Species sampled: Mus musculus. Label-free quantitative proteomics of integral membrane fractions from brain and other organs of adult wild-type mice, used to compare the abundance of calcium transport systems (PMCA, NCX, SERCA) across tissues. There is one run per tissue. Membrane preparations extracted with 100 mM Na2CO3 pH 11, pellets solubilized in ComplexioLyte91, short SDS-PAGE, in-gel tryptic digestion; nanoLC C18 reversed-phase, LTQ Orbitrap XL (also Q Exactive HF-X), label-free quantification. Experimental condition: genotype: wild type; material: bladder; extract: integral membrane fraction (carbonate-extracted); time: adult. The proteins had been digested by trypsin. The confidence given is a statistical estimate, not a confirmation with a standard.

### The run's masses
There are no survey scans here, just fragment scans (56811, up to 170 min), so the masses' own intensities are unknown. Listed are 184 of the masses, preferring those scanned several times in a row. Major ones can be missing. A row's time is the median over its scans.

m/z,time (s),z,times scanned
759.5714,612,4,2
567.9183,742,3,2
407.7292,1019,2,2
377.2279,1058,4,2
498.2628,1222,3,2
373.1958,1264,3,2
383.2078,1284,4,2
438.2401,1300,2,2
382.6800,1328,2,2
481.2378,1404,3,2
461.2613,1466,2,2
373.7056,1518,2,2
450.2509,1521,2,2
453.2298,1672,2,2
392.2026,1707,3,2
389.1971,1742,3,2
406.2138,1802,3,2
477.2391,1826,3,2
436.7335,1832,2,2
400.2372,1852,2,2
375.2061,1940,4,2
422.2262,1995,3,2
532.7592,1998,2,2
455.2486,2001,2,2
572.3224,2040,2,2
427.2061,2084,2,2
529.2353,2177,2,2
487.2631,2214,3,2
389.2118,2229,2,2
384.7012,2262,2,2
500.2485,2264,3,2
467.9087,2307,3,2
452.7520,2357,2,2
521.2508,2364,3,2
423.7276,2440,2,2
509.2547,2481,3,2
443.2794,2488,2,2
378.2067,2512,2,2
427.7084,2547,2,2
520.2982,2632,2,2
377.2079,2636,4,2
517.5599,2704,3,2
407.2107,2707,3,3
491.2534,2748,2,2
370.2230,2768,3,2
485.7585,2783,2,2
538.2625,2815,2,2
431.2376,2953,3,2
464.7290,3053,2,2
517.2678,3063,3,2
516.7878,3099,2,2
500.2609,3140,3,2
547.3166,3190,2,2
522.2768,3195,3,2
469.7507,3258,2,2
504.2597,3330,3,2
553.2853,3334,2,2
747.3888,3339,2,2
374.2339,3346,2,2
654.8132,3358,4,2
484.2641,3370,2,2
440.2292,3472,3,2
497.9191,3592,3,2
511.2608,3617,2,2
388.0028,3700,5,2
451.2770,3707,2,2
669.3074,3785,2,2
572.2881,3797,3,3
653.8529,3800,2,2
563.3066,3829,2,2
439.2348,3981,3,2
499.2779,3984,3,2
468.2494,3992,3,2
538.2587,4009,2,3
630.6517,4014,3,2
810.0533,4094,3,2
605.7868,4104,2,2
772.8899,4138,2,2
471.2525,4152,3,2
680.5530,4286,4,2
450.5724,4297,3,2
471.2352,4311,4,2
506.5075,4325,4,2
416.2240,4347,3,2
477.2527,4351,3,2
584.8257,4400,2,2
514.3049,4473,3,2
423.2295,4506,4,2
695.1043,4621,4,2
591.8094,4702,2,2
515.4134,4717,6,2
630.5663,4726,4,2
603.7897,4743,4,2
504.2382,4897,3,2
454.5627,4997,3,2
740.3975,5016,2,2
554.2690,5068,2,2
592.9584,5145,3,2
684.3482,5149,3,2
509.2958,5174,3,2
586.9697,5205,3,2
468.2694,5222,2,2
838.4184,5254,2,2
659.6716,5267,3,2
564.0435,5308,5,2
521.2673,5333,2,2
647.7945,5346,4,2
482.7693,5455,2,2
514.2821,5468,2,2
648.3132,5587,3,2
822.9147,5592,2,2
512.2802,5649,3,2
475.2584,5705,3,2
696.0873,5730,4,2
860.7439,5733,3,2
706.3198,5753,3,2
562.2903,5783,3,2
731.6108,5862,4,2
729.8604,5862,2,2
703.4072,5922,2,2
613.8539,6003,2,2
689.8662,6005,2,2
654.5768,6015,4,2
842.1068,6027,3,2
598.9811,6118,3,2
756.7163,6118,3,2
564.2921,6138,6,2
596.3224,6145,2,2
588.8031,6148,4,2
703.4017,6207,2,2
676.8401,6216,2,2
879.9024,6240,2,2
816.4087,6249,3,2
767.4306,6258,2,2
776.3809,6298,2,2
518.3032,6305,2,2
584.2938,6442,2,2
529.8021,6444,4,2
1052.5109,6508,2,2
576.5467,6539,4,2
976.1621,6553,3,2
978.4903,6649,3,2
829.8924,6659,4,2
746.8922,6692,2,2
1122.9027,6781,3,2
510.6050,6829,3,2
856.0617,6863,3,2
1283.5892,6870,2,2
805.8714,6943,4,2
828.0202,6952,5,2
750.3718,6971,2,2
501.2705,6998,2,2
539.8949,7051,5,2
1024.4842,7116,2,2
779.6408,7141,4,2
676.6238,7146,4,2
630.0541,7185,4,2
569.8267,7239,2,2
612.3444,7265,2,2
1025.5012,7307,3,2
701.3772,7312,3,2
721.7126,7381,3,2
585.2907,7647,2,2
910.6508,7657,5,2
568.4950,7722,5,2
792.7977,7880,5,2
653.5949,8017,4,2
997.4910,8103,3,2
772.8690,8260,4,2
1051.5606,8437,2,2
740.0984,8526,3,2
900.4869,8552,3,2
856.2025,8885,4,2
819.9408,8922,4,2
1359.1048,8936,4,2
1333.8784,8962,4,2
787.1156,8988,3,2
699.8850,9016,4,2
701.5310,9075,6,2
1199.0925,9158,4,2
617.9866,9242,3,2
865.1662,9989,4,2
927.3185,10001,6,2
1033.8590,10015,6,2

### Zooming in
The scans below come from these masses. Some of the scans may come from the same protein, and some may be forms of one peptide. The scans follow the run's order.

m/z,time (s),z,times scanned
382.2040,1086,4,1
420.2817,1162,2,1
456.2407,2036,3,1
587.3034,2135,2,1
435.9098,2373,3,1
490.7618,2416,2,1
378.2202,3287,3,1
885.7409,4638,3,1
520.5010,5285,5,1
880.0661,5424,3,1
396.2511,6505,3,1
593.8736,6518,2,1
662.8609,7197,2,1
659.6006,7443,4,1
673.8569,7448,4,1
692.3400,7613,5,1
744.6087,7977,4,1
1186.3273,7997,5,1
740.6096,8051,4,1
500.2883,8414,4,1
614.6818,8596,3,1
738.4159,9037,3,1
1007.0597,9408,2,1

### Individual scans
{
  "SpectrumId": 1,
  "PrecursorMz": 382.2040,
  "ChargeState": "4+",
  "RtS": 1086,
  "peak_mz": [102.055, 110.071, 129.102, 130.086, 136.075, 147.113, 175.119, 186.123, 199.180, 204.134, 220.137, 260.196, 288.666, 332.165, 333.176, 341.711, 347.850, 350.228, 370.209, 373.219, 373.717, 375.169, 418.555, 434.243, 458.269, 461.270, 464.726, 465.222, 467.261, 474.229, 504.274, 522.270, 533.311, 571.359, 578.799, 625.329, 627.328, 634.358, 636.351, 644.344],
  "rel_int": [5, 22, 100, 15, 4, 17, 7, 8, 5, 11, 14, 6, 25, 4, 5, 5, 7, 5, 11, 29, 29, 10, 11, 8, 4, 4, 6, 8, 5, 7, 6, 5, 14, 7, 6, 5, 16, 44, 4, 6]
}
Peak annotations: 147.113: y1 | 204.134: y2 | 333.176: y3 | 461.270: y4 | 578.799: y10(2+) | 627.328: y11(2+) | 418.555: y11(3+) | 370.209: b4 | 467.261: b5 | 129.102: y1-H2O | 130.086: y1-NH3 | 186.123: y2-H2O | 464.726: y8-H2O(2+) | 465.222: y8-NH3(2+) | 102.055: immonium E
Interpretation: SGKPPLQNNEKEGK, 99%
Source protein: ATP-binding cassette sub-family D member 3 (Abcd3, P55096)

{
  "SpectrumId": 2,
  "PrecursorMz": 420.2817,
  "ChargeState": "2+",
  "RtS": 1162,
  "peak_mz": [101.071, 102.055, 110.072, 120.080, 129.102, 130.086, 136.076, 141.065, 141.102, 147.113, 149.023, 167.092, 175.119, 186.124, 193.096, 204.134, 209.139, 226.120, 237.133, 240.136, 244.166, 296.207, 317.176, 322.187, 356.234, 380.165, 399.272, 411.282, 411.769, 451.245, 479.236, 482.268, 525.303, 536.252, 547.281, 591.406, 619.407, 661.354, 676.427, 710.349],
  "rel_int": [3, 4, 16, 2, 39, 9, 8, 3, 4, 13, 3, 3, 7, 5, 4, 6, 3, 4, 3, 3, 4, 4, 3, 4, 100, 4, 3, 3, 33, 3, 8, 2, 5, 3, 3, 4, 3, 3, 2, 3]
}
Peak annotations: 147.113: y1 | 204.134: y2 | 129.102: y1-H2O | 130.086: y1-NH3 | 186.124: y2-H2O | 619.407: b5-NH3 | 676.427: b6-NH3 | 411.282: prec-H2O(2+) | 411.769: prec-NH3(2+)
Interpretation: LRRPIGK, 90%
Source protein: ATP-binding cassette sub-family D member 3 (Abcd3, P55096)

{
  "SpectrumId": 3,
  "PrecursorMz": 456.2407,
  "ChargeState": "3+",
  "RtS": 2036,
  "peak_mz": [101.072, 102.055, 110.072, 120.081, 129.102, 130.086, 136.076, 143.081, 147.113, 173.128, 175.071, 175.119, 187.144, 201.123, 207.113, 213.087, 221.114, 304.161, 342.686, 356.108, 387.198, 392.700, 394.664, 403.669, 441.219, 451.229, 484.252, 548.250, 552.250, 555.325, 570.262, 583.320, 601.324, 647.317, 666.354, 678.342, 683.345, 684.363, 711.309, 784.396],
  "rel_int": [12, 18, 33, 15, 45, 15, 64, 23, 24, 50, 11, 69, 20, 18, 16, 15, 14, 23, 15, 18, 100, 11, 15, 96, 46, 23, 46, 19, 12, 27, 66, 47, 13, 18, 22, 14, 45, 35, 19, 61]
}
Peak annotations: 175.119: y1 | 304.161: y2 | 441.219: y3 | 221.114: y3(2+) | 570.262: y4 | 683.345: y5 | 784.396: y6 | 392.700: y6(2+) | 387.198: b3 | 484.252: b4 | 583.320: b5 | 684.363: b6 | 342.686: b6(2+) | 552.250: y4-H2O | 666.354: b6-H2O | 555.325: a5 | 173.128: int. VT-CO | 201.123: int. VT | 102.055: immonium E | 110.072: immonium H
Interpretation: RTEPVTLEHER, 99%
Source protein: Lysophosphatidylserine lipase ABHD12 (Abhd12, Q99LR1)

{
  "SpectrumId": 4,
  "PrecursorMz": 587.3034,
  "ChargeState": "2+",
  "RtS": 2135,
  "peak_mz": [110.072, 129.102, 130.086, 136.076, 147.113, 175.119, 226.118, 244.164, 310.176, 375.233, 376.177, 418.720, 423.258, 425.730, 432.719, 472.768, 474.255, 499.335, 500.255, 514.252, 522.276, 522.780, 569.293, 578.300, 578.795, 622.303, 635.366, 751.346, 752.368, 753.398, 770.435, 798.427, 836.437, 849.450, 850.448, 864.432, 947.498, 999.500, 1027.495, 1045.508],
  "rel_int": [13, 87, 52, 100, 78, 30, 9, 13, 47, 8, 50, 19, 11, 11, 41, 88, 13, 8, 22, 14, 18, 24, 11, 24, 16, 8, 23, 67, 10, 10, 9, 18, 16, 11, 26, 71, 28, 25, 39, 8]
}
Peak annotations: 147.113: y1 | 310.176: y2 | 423.258: y3 | 472.768: y7(2+) | 622.303: b6 | 751.346: b7 | 376.177: b7(2+) | 864.432: b8 | 432.719: b8(2+) | 1027.495: b9 | 514.252: b9(2+) | 129.102: y1-H2O | 130.086: y1-NH3 | 836.437: a8 | 999.500: a9 | 578.300: prec-H2O(2+) | 578.795: prec-NH3(2+) | 522.276: int. HRVE | 110.072: immonium H | 136.076: immonium Y
Interpretation: GGDHRVELYK, 99%
Source protein: Lysophosphatidylserine lipase ABHD12 (Abhd12, Q99LR1)

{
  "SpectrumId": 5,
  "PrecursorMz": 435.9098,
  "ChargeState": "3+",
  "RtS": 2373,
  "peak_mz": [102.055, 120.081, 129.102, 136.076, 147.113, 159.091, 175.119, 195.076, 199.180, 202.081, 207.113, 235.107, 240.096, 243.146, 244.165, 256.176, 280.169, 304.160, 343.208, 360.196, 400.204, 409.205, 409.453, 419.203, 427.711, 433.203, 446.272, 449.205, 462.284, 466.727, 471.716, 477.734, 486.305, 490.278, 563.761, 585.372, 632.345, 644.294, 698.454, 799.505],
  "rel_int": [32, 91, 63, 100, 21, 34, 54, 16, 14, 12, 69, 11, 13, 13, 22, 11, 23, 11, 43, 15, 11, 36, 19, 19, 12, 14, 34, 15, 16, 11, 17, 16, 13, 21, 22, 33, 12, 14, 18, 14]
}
Peak annotations: 147.113: y1 | 244.165: y2 | 486.305: y4 | 585.372: y5 | 698.454: y6 | 799.505: y7 | 235.107: b2 | 129.102: y1-H2O | 207.113: a2 | 202.081: int. GGS | 136.076: immonium Y
Interpretation: AYGGSATIVNKPK, 99%
Source protein: Transmembrane and coiled-coil domain protein 3 (Tmcc3, Q8R310)

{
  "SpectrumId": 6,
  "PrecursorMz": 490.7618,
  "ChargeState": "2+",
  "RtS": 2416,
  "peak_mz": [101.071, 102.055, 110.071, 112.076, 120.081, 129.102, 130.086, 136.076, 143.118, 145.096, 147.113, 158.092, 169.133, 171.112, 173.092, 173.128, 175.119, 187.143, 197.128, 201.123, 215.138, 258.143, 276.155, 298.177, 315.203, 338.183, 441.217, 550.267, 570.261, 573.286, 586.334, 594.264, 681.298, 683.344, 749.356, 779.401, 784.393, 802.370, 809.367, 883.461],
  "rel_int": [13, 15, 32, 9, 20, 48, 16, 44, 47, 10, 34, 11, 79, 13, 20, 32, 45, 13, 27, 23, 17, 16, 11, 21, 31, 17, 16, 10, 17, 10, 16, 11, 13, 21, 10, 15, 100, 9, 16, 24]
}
Against scan 3, this peptide measures about 386.19 Da lighter. The peaks in common include that scan's y1, y3, y4, y5 and y6. Shifted by that mass: scan 3's b5 to 197.128 (b2 here), b6 to 298.177 (b3 here).
Peak annotations: 175.119: y1 | 441.217: y3 | 570.261: y4 | 683.344: y5 | 784.393: y6 | 883.461: y7 | 197.128: b2 | 298.177: b3 | 158.092: y1-NH3 | 169.133: a2 | 173.128: int. VT-CO | 187.143: int. TL-CO | 201.123: int. VT | 215.138: int. TL | 102.055: immonium E | 110.071: immonium H
Interpretation: PVTLEHER, 99%
Source protein: Lysophosphatidylserine lipase ABHD12 (Abhd12, Q99LR1)

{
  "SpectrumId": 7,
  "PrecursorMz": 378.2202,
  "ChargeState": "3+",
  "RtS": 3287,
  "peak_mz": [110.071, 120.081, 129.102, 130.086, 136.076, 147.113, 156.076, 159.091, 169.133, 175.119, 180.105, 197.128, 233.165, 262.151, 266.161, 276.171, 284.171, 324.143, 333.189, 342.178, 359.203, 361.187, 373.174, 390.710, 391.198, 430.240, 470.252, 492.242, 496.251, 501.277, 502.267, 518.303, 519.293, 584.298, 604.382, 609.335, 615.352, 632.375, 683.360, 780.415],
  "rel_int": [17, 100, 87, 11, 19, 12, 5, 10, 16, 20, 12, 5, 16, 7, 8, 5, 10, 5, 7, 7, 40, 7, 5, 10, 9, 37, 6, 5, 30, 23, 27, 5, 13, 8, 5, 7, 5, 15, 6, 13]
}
Peak annotations: 175.119: y1 | 262.151: y2 | 359.203: y3 | 180.105: y3(2+) | 430.240: y4 | 501.277: y5 | 519.293: b4 | 632.375: b5 | 342.178: y3-NH3 | 502.267: b4-NH3 | 615.352: b5-NH3 | 604.382: a5 | 391.198: int. LYN | 136.076: immonium Y
Interpretation: KLYNIAAPSR, 99%
Source protein: Lysophosphatidylserine lipase ABHD12 (Abhd12, Q99LR1)

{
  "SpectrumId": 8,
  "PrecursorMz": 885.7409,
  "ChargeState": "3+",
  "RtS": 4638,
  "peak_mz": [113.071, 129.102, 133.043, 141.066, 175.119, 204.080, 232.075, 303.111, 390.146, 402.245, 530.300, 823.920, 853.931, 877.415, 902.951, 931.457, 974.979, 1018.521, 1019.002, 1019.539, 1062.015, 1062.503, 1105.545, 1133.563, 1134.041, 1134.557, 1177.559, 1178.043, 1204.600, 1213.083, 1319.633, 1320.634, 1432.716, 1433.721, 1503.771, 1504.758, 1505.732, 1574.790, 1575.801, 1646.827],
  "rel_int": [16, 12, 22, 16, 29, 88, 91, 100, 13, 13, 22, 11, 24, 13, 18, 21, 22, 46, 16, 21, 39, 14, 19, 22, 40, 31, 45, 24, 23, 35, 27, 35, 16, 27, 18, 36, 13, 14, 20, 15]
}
Peak annotations: 175.119: y1 | 402.245: y3 | 530.300: y4 | 1133.563: y9 | 1204.600: y10 | 1319.633: y11 | 1432.716: y12 | 1503.771: y13 | 1574.790: y14 | 232.075: b2 | 303.111: b3 | 390.146: b4 | 133.043: a1 | 204.080: a2 | 1134.557: y9 13C | 1320.634: y11 13C | 1433.721: y12 13C | 1575.801: y14 13C
Interpretation: C(cam)AASGSSSSGSAAAALDADC(cam)SLKQNLR, 90%
Source protein: Lysophosphatidylserine lipase ABHD12 (Abhd12, Q99LR1)

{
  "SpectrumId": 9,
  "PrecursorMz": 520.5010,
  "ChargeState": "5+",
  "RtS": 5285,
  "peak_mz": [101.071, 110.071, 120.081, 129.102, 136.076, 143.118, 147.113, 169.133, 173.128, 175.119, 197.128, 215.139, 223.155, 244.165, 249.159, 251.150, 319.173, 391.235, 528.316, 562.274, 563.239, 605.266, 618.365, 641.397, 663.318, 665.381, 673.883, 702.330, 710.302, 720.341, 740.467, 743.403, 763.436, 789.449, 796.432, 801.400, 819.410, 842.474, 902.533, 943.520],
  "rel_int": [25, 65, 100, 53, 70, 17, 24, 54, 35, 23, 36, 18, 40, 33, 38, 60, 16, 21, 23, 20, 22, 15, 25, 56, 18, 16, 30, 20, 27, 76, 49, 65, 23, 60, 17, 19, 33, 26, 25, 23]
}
Peak annotations: 147.113: y1 | 743.403: y7 | 842.474: y8 | 943.520: y9 | 673.883: b13(2+) | 129.102: y1-H2O | 763.436: b15-NH3(2+) | 101.071: immonium Q | 110.071: immonium H | 120.081: immonium F
Interpretation: FPAIHKPIAVGSQPVLTVGTTHISK, 60%
Source protein: Endoplasmic reticulum lectin 1 (Erlec1, Q8VEH8), if the peptide is right

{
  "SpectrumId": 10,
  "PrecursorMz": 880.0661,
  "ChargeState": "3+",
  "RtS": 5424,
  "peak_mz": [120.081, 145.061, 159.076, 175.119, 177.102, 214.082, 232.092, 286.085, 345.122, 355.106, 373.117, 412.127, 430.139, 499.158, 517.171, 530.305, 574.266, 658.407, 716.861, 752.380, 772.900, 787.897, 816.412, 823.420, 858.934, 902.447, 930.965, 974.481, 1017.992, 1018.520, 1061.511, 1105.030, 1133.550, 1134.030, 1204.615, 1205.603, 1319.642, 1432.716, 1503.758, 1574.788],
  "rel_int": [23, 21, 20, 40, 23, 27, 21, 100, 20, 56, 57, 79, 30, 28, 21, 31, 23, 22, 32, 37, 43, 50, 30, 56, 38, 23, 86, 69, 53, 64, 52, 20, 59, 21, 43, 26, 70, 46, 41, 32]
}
Compared with scan 8, this peptide measures about 17.02 Da lighter. Recurring here: that scan's y1, y4, y10, y11, y12, y13 and y14. Moved by the same mass: scan 8's b3 to 286.085, b4 to 373.117.
Peak annotations: 175.119: y1 | 530.305: y4 | 658.407: y5 | 1204.615: y10 | 1319.642: y11 | 1432.716: y12 | 716.861: y12(2+) | 1503.758: y13 | 752.380: y13(2+) | 1574.788: y14 | 787.897: y14(2+) | 823.420: y15(2+) | 858.934: y16(2+) | 902.447: y17(2+) | 930.965: y18(2+) | 974.481: y19(2+) | 1017.992: y20(2+) | 1061.511: y21(2+) | 1105.030: y22(2+) | 1133.550: y23(2+) | 286.085: b3 | 373.117: b4 | 430.139: b5 | 517.171: b6 | 355.106: b4-H2O | 412.127: b5-H2O | 499.158: b6-H2O | 345.122: a4 | 145.061: int. SG | 159.076: int. AS | 214.082: int. SGS-H2O | 232.092: int. SGS
Interpretation: C(pyrocam)AASGSSSSGSAAAALDADC(cam)SLKQNLR, 70%
Source protein: Lysophosphatidylserine lipase ABHD12 (Abhd12, Q99LR1), if the peptide is right

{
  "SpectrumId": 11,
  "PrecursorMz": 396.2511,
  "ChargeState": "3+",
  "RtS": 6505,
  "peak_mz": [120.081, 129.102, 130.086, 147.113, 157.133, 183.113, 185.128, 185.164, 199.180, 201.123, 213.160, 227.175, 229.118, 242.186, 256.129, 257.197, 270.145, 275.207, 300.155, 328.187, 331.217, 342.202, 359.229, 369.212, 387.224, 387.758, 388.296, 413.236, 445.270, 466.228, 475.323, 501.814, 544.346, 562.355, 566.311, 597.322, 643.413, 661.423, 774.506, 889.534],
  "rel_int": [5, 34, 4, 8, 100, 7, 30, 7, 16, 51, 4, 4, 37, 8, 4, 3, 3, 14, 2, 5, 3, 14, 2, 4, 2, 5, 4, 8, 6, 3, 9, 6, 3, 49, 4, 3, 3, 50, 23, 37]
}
Peak annotations: 147.113: y1 | 275.207: y2 | 475.323: y4 | 562.355: y5 | 661.423: y6 | 331.217: y6(2+) | 774.506: y7 | 387.758: y7(2+) | 889.534: y8 | 445.270: y8(2+) | 501.814: y9(2+) | 185.128: b2 | 413.236: b4 | 129.102: y1-H2O | 130.086: y1-NH3 | 257.197: y2-H2O | 544.346: y5-H2O | 643.413: y6-H2O | 157.133: a2 | 183.113: int. SL-H2O | 185.164: int. IV-CO | 199.180: int. LI-CO | 201.123: int. SL | 213.160: int. IV | 227.175: int. LI | 229.118: int. ID | 242.186: int. LK | 328.187: int. DIV | 342.202: int. LID | 387.224: int. IVSS
Interpretation: ALIDIVSSLKK, 99%
Source protein: Acyl-CoA 6-desaturase (Fads2, Q9Z0R9)

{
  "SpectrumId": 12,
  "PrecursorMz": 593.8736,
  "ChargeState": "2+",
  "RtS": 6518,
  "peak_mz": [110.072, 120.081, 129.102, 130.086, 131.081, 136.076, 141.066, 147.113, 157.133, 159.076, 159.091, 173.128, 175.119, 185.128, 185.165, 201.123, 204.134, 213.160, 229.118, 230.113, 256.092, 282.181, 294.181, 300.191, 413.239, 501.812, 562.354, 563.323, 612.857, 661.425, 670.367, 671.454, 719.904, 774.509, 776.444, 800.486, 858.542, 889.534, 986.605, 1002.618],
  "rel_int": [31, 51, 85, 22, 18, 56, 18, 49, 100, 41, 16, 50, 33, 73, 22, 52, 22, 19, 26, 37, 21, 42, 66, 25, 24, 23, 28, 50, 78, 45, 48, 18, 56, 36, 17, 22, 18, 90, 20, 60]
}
The same neutral mass as scan 11, at another charge and at about the same time. Recurring here: that scan's b2, b4, y1, y5, y6, y7, y8 and y9(2+).
Peak annotations: 147.113: y1 | 562.354: y5 | 661.425: y6 | 774.509: y7 | 889.534: y8 | 1002.618: y9 | 501.812: y9(2+) | 185.128: b2 | 413.239: b4 | 129.102: y1-H2O | 130.086: y1-NH3 | 157.133: a2 | 282.181: int. IVS-H2O | 300.191: int. IVS
Interpretation: ALIDIVSSLKK, 99%
Source protein: Acyl-CoA 6-desaturase (Fads2, Q9Z0R9)

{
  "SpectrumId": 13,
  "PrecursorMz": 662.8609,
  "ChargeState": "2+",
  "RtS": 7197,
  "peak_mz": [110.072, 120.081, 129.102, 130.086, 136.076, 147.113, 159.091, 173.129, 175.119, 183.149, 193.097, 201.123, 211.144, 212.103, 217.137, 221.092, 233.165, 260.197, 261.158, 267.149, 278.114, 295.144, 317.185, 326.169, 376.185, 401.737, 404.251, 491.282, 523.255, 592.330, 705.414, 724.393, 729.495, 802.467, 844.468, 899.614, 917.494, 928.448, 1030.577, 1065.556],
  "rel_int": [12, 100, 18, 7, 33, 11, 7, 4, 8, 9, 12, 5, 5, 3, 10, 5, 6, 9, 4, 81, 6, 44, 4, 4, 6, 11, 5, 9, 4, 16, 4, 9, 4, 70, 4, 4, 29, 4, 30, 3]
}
Peak annotations: 147.113: y1 | 260.197: y2 | 404.251: y4 | 491.282: y5 | 592.330: y6 | 705.414: y7 | 802.467: y8 | 401.737: y8(2+) | 917.494: y9 | 1030.577: y10 | 295.144: b2 | 523.255: b4 | 129.102: y1-H2O | 130.086: y1-NH3 | 267.149: a2 | 183.149: int. PI-CO | 211.144: int. PI | 233.165: int. FL-CO | 261.158: int. FL | 326.169: int. LDP | 376.185: int. FLD | 120.081: immonium F
Interpretation: FFLDPITSSGIK, 99%
Source protein: Lysophosphatidylserine lipase ABHD12 (Abhd12, Q99LR1)

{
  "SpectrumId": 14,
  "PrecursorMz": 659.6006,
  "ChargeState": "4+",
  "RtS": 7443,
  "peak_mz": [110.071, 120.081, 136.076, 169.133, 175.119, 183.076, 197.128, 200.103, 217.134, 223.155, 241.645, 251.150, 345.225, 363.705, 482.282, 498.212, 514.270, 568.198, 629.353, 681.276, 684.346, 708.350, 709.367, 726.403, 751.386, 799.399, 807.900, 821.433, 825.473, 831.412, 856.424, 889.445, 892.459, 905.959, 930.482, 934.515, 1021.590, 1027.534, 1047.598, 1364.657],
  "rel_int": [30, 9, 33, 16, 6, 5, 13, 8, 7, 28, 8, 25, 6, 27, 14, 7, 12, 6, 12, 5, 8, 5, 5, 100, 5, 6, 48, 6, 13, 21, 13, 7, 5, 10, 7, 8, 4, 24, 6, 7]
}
Peak annotations: 175.119: y1 | 345.225: y3 | 482.282: y4 | 241.645: y4(2+) | 629.353: y5 | 726.403: y6 | 363.705: y6(2+) | 825.473: y7 | 1021.590: y9 | 251.150: b2 | 498.212: b4 | 708.350: b6 | 821.433: b7 | 934.515: b8 | 1047.598: b9 | 807.900: b14(2+) | 856.424: b15(2+) | 905.959: b16(2+) | 223.155: a2 | 169.133: int. PV-CO | 197.128: int. PV | 110.071: immonium H | 120.081: immonium F
Interpretation: HISC(cam)PLLILHAEDDPVVPFHLGR, 99%
Source protein: Lysophosphatidylserine lipase ABHD12 (Abhd12, Q99LR1)
Another precursor seems to contribute: GAYPVFFNFTR (2+, m/z 659.83): 684.346: y5 | 831.412: y6 | 930.482: y7 | 1027.534: y8

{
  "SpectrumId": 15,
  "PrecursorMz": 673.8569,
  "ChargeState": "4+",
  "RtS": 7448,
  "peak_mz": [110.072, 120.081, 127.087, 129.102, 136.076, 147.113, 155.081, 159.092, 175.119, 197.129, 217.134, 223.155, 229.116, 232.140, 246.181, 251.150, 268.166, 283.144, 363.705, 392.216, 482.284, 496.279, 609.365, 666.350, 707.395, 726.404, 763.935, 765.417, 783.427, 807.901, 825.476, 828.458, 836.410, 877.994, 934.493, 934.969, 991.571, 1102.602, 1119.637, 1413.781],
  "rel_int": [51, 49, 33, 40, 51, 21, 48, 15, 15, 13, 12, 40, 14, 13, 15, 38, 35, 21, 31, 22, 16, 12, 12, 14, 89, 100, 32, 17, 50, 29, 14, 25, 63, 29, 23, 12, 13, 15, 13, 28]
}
Peak annotations: 175.119: y1 | 232.140: y2 | 482.284: y4 | 726.404: y6 | 363.705: y6(2+) | 825.476: y7 | 251.150: b2 | 836.410: b14(2+) | 223.155: a2 | 110.072: immonium H | 120.081: immonium F
Interpretation: HISC(cam)PLLILH(cam)AEDDPVVPFHLGR, 15% or HISC(cam)PLLILHAED(cam)DPVVPFHLGR, 5% or HISC(cam)PLLILHAEDD(cam)PVVPFHLGR, 5% or HISC(cam)PLLILHAE(cam)DDPVVPFHLGR, 5%
Source protein: Lysophosphatidylserine lipase ABHD12 (Abhd12, Q99LR1), if the peptide is right

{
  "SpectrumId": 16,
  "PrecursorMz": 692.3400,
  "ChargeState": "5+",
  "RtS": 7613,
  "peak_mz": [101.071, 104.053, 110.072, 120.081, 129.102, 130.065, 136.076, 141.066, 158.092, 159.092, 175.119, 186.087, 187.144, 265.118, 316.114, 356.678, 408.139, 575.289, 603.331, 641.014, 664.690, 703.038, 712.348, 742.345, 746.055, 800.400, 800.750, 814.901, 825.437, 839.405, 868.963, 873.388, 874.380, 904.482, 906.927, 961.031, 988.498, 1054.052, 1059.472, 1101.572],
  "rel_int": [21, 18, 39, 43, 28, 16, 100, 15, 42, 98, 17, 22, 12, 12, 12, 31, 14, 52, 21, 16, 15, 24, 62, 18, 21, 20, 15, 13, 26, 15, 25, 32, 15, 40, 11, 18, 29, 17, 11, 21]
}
Peak annotations: 175.119: y1 | 575.289: y6 | 712.348: y7 | 356.678: y7(2+) | 825.437: y8 | 988.498: y9 | 1101.572: y10 | 868.963: y16(2+) | 904.482: y17(2+) | 603.331: y17(3+) | 961.031: y18(2+) | 641.014: y18(3+) | 664.690: y19(3+) | 1054.052: y20(2+) | 703.038: y20(3+) | 746.055: y21(3+) | 800.400: y22(3+) | 186.087: b2 | 742.345: b7 | 873.388: b8 | 1059.472: b9 | 158.092: a2 | 316.114: int. EDA | 408.139: int. YED | 101.071: immonium Q | 104.053: immonium M | 110.072: immonium H | 136.076: immonium Y | 159.092: immonium W
Interpretation: NAQGKDQMWYEDALASNHAIILYLHGNAGTR, 99%
Source protein: Lysophosphatidylserine lipase ABHD12 (Abhd12, Q99LR1)

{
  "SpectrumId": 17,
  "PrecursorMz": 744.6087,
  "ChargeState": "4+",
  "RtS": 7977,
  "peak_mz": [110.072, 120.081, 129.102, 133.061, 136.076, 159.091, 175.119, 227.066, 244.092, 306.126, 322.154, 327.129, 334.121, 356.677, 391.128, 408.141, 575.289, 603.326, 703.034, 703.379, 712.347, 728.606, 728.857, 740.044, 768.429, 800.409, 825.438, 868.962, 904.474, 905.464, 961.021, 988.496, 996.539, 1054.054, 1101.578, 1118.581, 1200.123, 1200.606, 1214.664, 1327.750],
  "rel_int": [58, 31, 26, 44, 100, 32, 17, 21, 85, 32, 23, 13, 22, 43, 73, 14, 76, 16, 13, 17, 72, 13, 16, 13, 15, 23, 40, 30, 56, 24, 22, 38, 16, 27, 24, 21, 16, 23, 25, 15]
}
Compared with scan 16, the neutral mass is about 482.26 Da lighter. The peaks in common include scan 16's y10, y16(2+), y17(2+), y17(3+), y18(2+), y20(2+), y20(3+) and y22(3+). Shifted by that mass: that scan's b8 to 391.128 (b3 here).
Peak annotations: 175.119: y1 | 575.289: y6 | 712.347: y7 | 356.677: y7(2+) | 825.438: y8 | 988.496: y9 | 1101.578: y10 | 1214.664: y11 | 1327.750: y12 | 768.429: y14(2+) | 868.962: y16(2+) | 904.474: y17(2+) | 603.326: y17(3+) | 961.021: y18(2+) | 996.539: y19(2+) | 1054.054: y20(2+) | 703.034: y20(3+) | 1118.581: y21(2+) | 800.409: y22(3+) | 244.092: b2 | 391.128: b3 | 227.066: b2-NH3 | 327.129: b3-CH4SO | 728.606: prec-CH4SO(4+) | 306.126: int. M(ox)W-CO | 334.121: int. M(ox)W | 408.141: int. YED | 110.072: immonium H | 136.076: immonium Y | 159.091: immonium W | 728.857: prec-CH4SO(4+) 13C
Interpretation: DQM(ox)WYEDALASNHAIILYLHGNAGTR, 99%
Source protein: Lysophosphatidylserine lipase ABHD12 (Abhd12, Q99LR1)

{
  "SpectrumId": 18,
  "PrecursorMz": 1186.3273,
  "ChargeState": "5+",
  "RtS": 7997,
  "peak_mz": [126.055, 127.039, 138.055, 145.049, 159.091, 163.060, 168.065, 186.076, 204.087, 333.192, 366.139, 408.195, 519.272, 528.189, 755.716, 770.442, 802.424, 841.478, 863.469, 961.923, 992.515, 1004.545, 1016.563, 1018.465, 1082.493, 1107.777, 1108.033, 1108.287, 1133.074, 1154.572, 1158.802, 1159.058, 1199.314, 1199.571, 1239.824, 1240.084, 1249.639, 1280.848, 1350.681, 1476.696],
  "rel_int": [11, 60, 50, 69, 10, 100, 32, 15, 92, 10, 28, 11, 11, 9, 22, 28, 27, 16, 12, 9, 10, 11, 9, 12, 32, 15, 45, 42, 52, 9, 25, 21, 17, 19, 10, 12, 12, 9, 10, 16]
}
Peak annotations: none
Interpretation: no reliable match

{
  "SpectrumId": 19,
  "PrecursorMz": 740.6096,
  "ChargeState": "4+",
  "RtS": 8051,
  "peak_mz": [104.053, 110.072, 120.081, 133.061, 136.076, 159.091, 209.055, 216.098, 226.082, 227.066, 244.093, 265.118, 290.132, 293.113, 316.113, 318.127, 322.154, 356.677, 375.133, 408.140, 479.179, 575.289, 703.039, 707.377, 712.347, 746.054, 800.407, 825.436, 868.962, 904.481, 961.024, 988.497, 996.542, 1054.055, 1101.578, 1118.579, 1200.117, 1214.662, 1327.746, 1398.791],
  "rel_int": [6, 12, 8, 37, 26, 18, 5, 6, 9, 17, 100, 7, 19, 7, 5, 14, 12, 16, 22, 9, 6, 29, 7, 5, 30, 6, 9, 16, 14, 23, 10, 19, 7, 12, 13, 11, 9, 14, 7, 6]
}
Compared with scan 17, the neutral mass is about 16.00 Da lighter. Recurring here: scan 17's y16(2+), y17(2+), y18(2+), y19(2+), y20(2+), y20(3+), y21(2+) and y22(3+). Moved by the same mass: scan 17's b3 to 375.133.
Peak annotations: 575.289: y6 | 712.347: y7 | 356.677: y7(2+) | 825.436: y8 | 988.497: y9 | 1101.578: y10 | 1214.662: y11 | 1327.746: y12 | 1398.791: y13 | 868.962: y16(2+) | 904.481: y17(2+) | 961.024: y18(2+) | 996.542: y19(2+) | 1054.055: y20(2+) | 703.039: y20(3+) | 1118.579: y21(2+) | 746.054: y21(3+) | 1200.117: y22(2+) | 800.407: y22(3+) | 244.093: b2 | 375.133: b3 | 226.082: b2-H2O | 227.066: b2-NH3 | 216.098: a2 | 265.118: int. YE-CO | 290.132: int. MW-CO | 293.113: int. YE | 316.113: int. EDA | 318.127: int. MW | 408.140: int. YED | 479.179: int. YEDA | 104.053: immonium M | 110.072: immonium H | 136.076: immonium Y | 159.091: immonium W
Interpretation: DQMWYEDALASNHAIILYLHGNAGTR, 99%
Source protein: Lysophosphatidylserine lipase ABHD12 (Abhd12, Q99LR1)

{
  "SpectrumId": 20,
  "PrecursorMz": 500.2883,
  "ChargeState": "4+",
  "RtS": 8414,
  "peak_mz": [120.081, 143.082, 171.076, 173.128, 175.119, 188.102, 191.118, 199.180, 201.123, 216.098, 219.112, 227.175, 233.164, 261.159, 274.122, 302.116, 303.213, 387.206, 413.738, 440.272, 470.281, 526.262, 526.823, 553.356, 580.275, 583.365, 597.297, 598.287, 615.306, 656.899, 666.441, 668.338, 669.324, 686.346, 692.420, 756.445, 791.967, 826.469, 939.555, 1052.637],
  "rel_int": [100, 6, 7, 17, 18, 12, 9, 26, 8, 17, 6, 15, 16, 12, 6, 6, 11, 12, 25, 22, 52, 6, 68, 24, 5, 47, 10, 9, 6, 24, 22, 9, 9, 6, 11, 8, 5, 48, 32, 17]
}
Peak annotations: 175.119: y1 | 303.213: y2 | 440.272: y3 | 553.356: y4 | 666.441: y5 | 826.469: y6 | 413.738: y6(2+) | 939.555: y7 | 470.281: y7(2+) | 1052.637: y8 | 526.823: y8(2+) | 583.365: y9(2+) | 656.899: y10(2+) | 692.420: y11(2+) | 756.445: y13(2+) | 791.967: y14(2+) | 216.098: b2 | 615.306: b7 | 686.346: b8 | 526.262: b6-H2O | 597.297: b7-H2O | 598.287: b7-NH3 | 668.338: b8-H2O | 669.324: b8-NH3 | 188.102: a2 | 143.082: int. AA | 173.128: int. SL-CO | 191.118: int. AF-CO | 199.180: int. LL-CO | 201.123: int. SL | 219.112: int. AF | 227.175: int. LL | 233.164: int. FL-CO | 261.159: int. FL | 274.122: int. LC(cam) | 387.206: int. LLC(cam) | 120.081: immonium F
Interpretation: NTSLAGAAFLLLC(cam)LLHKR, 99%
Source protein: ATP-binding cassette sub-family D member 3 (Abcd3, P55096)

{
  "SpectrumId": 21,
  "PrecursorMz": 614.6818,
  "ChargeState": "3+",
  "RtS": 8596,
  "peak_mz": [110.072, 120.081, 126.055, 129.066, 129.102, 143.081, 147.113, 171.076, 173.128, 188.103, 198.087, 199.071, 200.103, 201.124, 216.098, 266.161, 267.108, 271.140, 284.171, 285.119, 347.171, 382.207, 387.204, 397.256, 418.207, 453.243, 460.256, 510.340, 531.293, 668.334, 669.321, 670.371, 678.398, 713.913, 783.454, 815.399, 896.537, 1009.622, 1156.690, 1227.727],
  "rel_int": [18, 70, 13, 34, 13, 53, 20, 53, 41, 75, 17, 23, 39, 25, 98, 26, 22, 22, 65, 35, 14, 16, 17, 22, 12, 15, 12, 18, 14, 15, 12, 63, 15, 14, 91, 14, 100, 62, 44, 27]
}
Against scan 20, the neutral mass is about 156.10 Da lighter. The peaks in common include that scan's b2. Moved by the same mass: that scan's y2 to 147.113 (y1 here), y3 to 284.171 (y2 here), y4 to 397.256 (y3 here), y5 to 510.340 (y4 here), y6 to 670.371 (y5 here).
Peak annotations: 147.113: y1 | 284.171: y2 | 397.256: y3 | 510.340: y4 | 670.371: y5 | 783.454: y6 | 896.537: y7 | 1009.622: y8 | 1156.690: y9 | 1227.727: y10 | 678.398: y12(2+) | 713.913: y13(2+) | 216.098: b2 | 129.102: y1-H2O | 266.161: y2-H2O | 198.087: b2-H2O | 199.071: b2-NH3 | 285.119: b3-H2O | 668.334: b8-H2O | 669.321: b8-NH3 | 815.399: b9-H2O | 188.103: a2 | 129.066: int. AG | 143.081: int. AA | 173.128: int. SL-CO | 200.103: int. AGA | 201.124: int. SL | 271.140: int. AGAA | 347.171: int. GAAF | 387.204: int. LLC(cam) | 110.072: immonium H | 120.081: immonium F
Interpretation: NTSLAGAAFLLLC(cam)LLHK, 99%
Source protein: ATP-binding cassette sub-family D member 3 (Abcd3, P55096)

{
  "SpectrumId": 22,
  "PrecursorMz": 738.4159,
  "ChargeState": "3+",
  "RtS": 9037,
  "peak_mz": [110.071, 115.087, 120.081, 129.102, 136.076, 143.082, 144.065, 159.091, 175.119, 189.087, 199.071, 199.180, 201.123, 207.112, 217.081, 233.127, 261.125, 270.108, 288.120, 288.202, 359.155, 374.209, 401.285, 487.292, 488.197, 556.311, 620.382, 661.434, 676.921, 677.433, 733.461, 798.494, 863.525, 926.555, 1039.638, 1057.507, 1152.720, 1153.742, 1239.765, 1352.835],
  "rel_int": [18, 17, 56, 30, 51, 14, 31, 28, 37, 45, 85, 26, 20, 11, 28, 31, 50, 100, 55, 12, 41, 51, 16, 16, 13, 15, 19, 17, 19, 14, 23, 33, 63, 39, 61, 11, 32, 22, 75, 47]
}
Peak annotations: 175.119: y1 | 288.202: y2 | 401.285: y3 | 661.434: y5 | 798.494: y6 | 926.555: y7 | 1039.638: y8 | 1152.720: y9 | 1239.765: y10 | 620.382: y10(2+) | 1352.835: y11 | 676.921: y11(2+) | 733.461: y12(2+) | 863.525: y14(2+) | 217.081: b2 | 288.120: b3 | 359.155: b4 | 488.197: b5 | 199.071: b2-H2O | 270.108: b3-H2O | 189.087: a2 | 115.087: int. AA-CO | 143.082: int. AA | 201.123: int. LS | 233.127: int. PY-CO | 261.125: int. PY | 374.209: int. PYL | 487.292: int. PYLL | 110.071: immonium H | 120.081: immonium F | 136.076: immonium Y
Interpretation: DTAAEPYLLSILQHFLLIR, 99%
Source protein: Protein diaphanous homolog 2 (Diaph2, O70566)

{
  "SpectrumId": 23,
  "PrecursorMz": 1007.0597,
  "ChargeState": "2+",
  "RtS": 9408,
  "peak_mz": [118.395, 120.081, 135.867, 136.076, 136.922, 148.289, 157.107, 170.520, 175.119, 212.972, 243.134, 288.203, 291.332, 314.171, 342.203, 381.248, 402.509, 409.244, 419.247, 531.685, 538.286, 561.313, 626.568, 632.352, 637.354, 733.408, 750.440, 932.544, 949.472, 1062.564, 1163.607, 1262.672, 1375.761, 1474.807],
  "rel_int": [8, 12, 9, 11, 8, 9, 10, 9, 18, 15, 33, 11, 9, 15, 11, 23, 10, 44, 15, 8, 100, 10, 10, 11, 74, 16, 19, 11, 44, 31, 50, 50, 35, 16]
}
Peak annotations: none
Interpretation: no reliable match

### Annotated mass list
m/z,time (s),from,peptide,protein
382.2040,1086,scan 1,SGKPPLQNNEKEGK,Abcd3
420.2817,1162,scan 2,LRRPIGK,Abcd3
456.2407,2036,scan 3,RTEPVTLEHER,Abhd12
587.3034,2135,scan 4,GGDHRVELYK,Abhd12
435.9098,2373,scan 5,AYGGSATIVNKPK,Tmcc3
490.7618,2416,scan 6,PVTLEHER,Abhd12
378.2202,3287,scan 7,KLYNIAAPSR,Abhd12
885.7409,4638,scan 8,C(cam)AASGSSSSGSAAAALDADC(cam)SLKQNLR,Abhd12
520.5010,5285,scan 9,FPAIHKPIAVGSQPVLTVGTTHISK (uncertain),"Erlec1, if the peptide is right"
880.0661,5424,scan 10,C(pyrocam)AASGSSSSGSAAAALDADC(cam)SLKQNLR (uncertain),"Abhd12, if the peptide is right"
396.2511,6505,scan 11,ALIDIVSSLKK,Fads2
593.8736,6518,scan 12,ALIDIVSSLKK,Fads2
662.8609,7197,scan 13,FFLDPITSSGIK,Abhd12
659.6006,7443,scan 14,HISC(cam)PLLILHAEDDPVVPFHLGR,Abhd12
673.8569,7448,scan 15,HISC(cam)PLLILH(cam)AEDDPVVPFHLGR (only a guess),"Abhd12, if the peptide is right"
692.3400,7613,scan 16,NAQGKDQMWYEDALASNHAIILYLHGNAGTR,Abhd12
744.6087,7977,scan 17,DQM(ox)WYEDALASNHAIILYLHGNAGTR,Abhd12
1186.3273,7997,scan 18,unknown,-
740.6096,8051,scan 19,DQMWYEDALASNHAIILYLHGNAGTR,Abhd12
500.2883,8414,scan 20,NTSLAGAAFLLLC(cam)LLHKR,Abcd3
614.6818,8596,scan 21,NTSLAGAAFLLLC(cam)LLHK,Abcd3
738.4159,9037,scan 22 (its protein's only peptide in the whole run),DTAAEPYLLSILQHFLLIR,Diaph2 (rests on one peptide)
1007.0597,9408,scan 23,unknown,-

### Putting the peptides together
- Scans 1, 2, 20 and 21: 4 peptides of ATP-binding cassette sub-family D member 3 (Abcd3, P55096). These scans cover residues 12-29, 40-53 and 247-253 of its 659 residues.
- Scans 3, 4, 6, 7, 8, 13, 14, 16, 17 and 19: 9 peptides of Lysophosphatidylserine lipase ABHD12 (Abhd12, Q99LR1). These scans cover residues 4-41, 151-191, 300-311 and 320-352 of its 398 residues. Scans 10 and 15 may belong here too.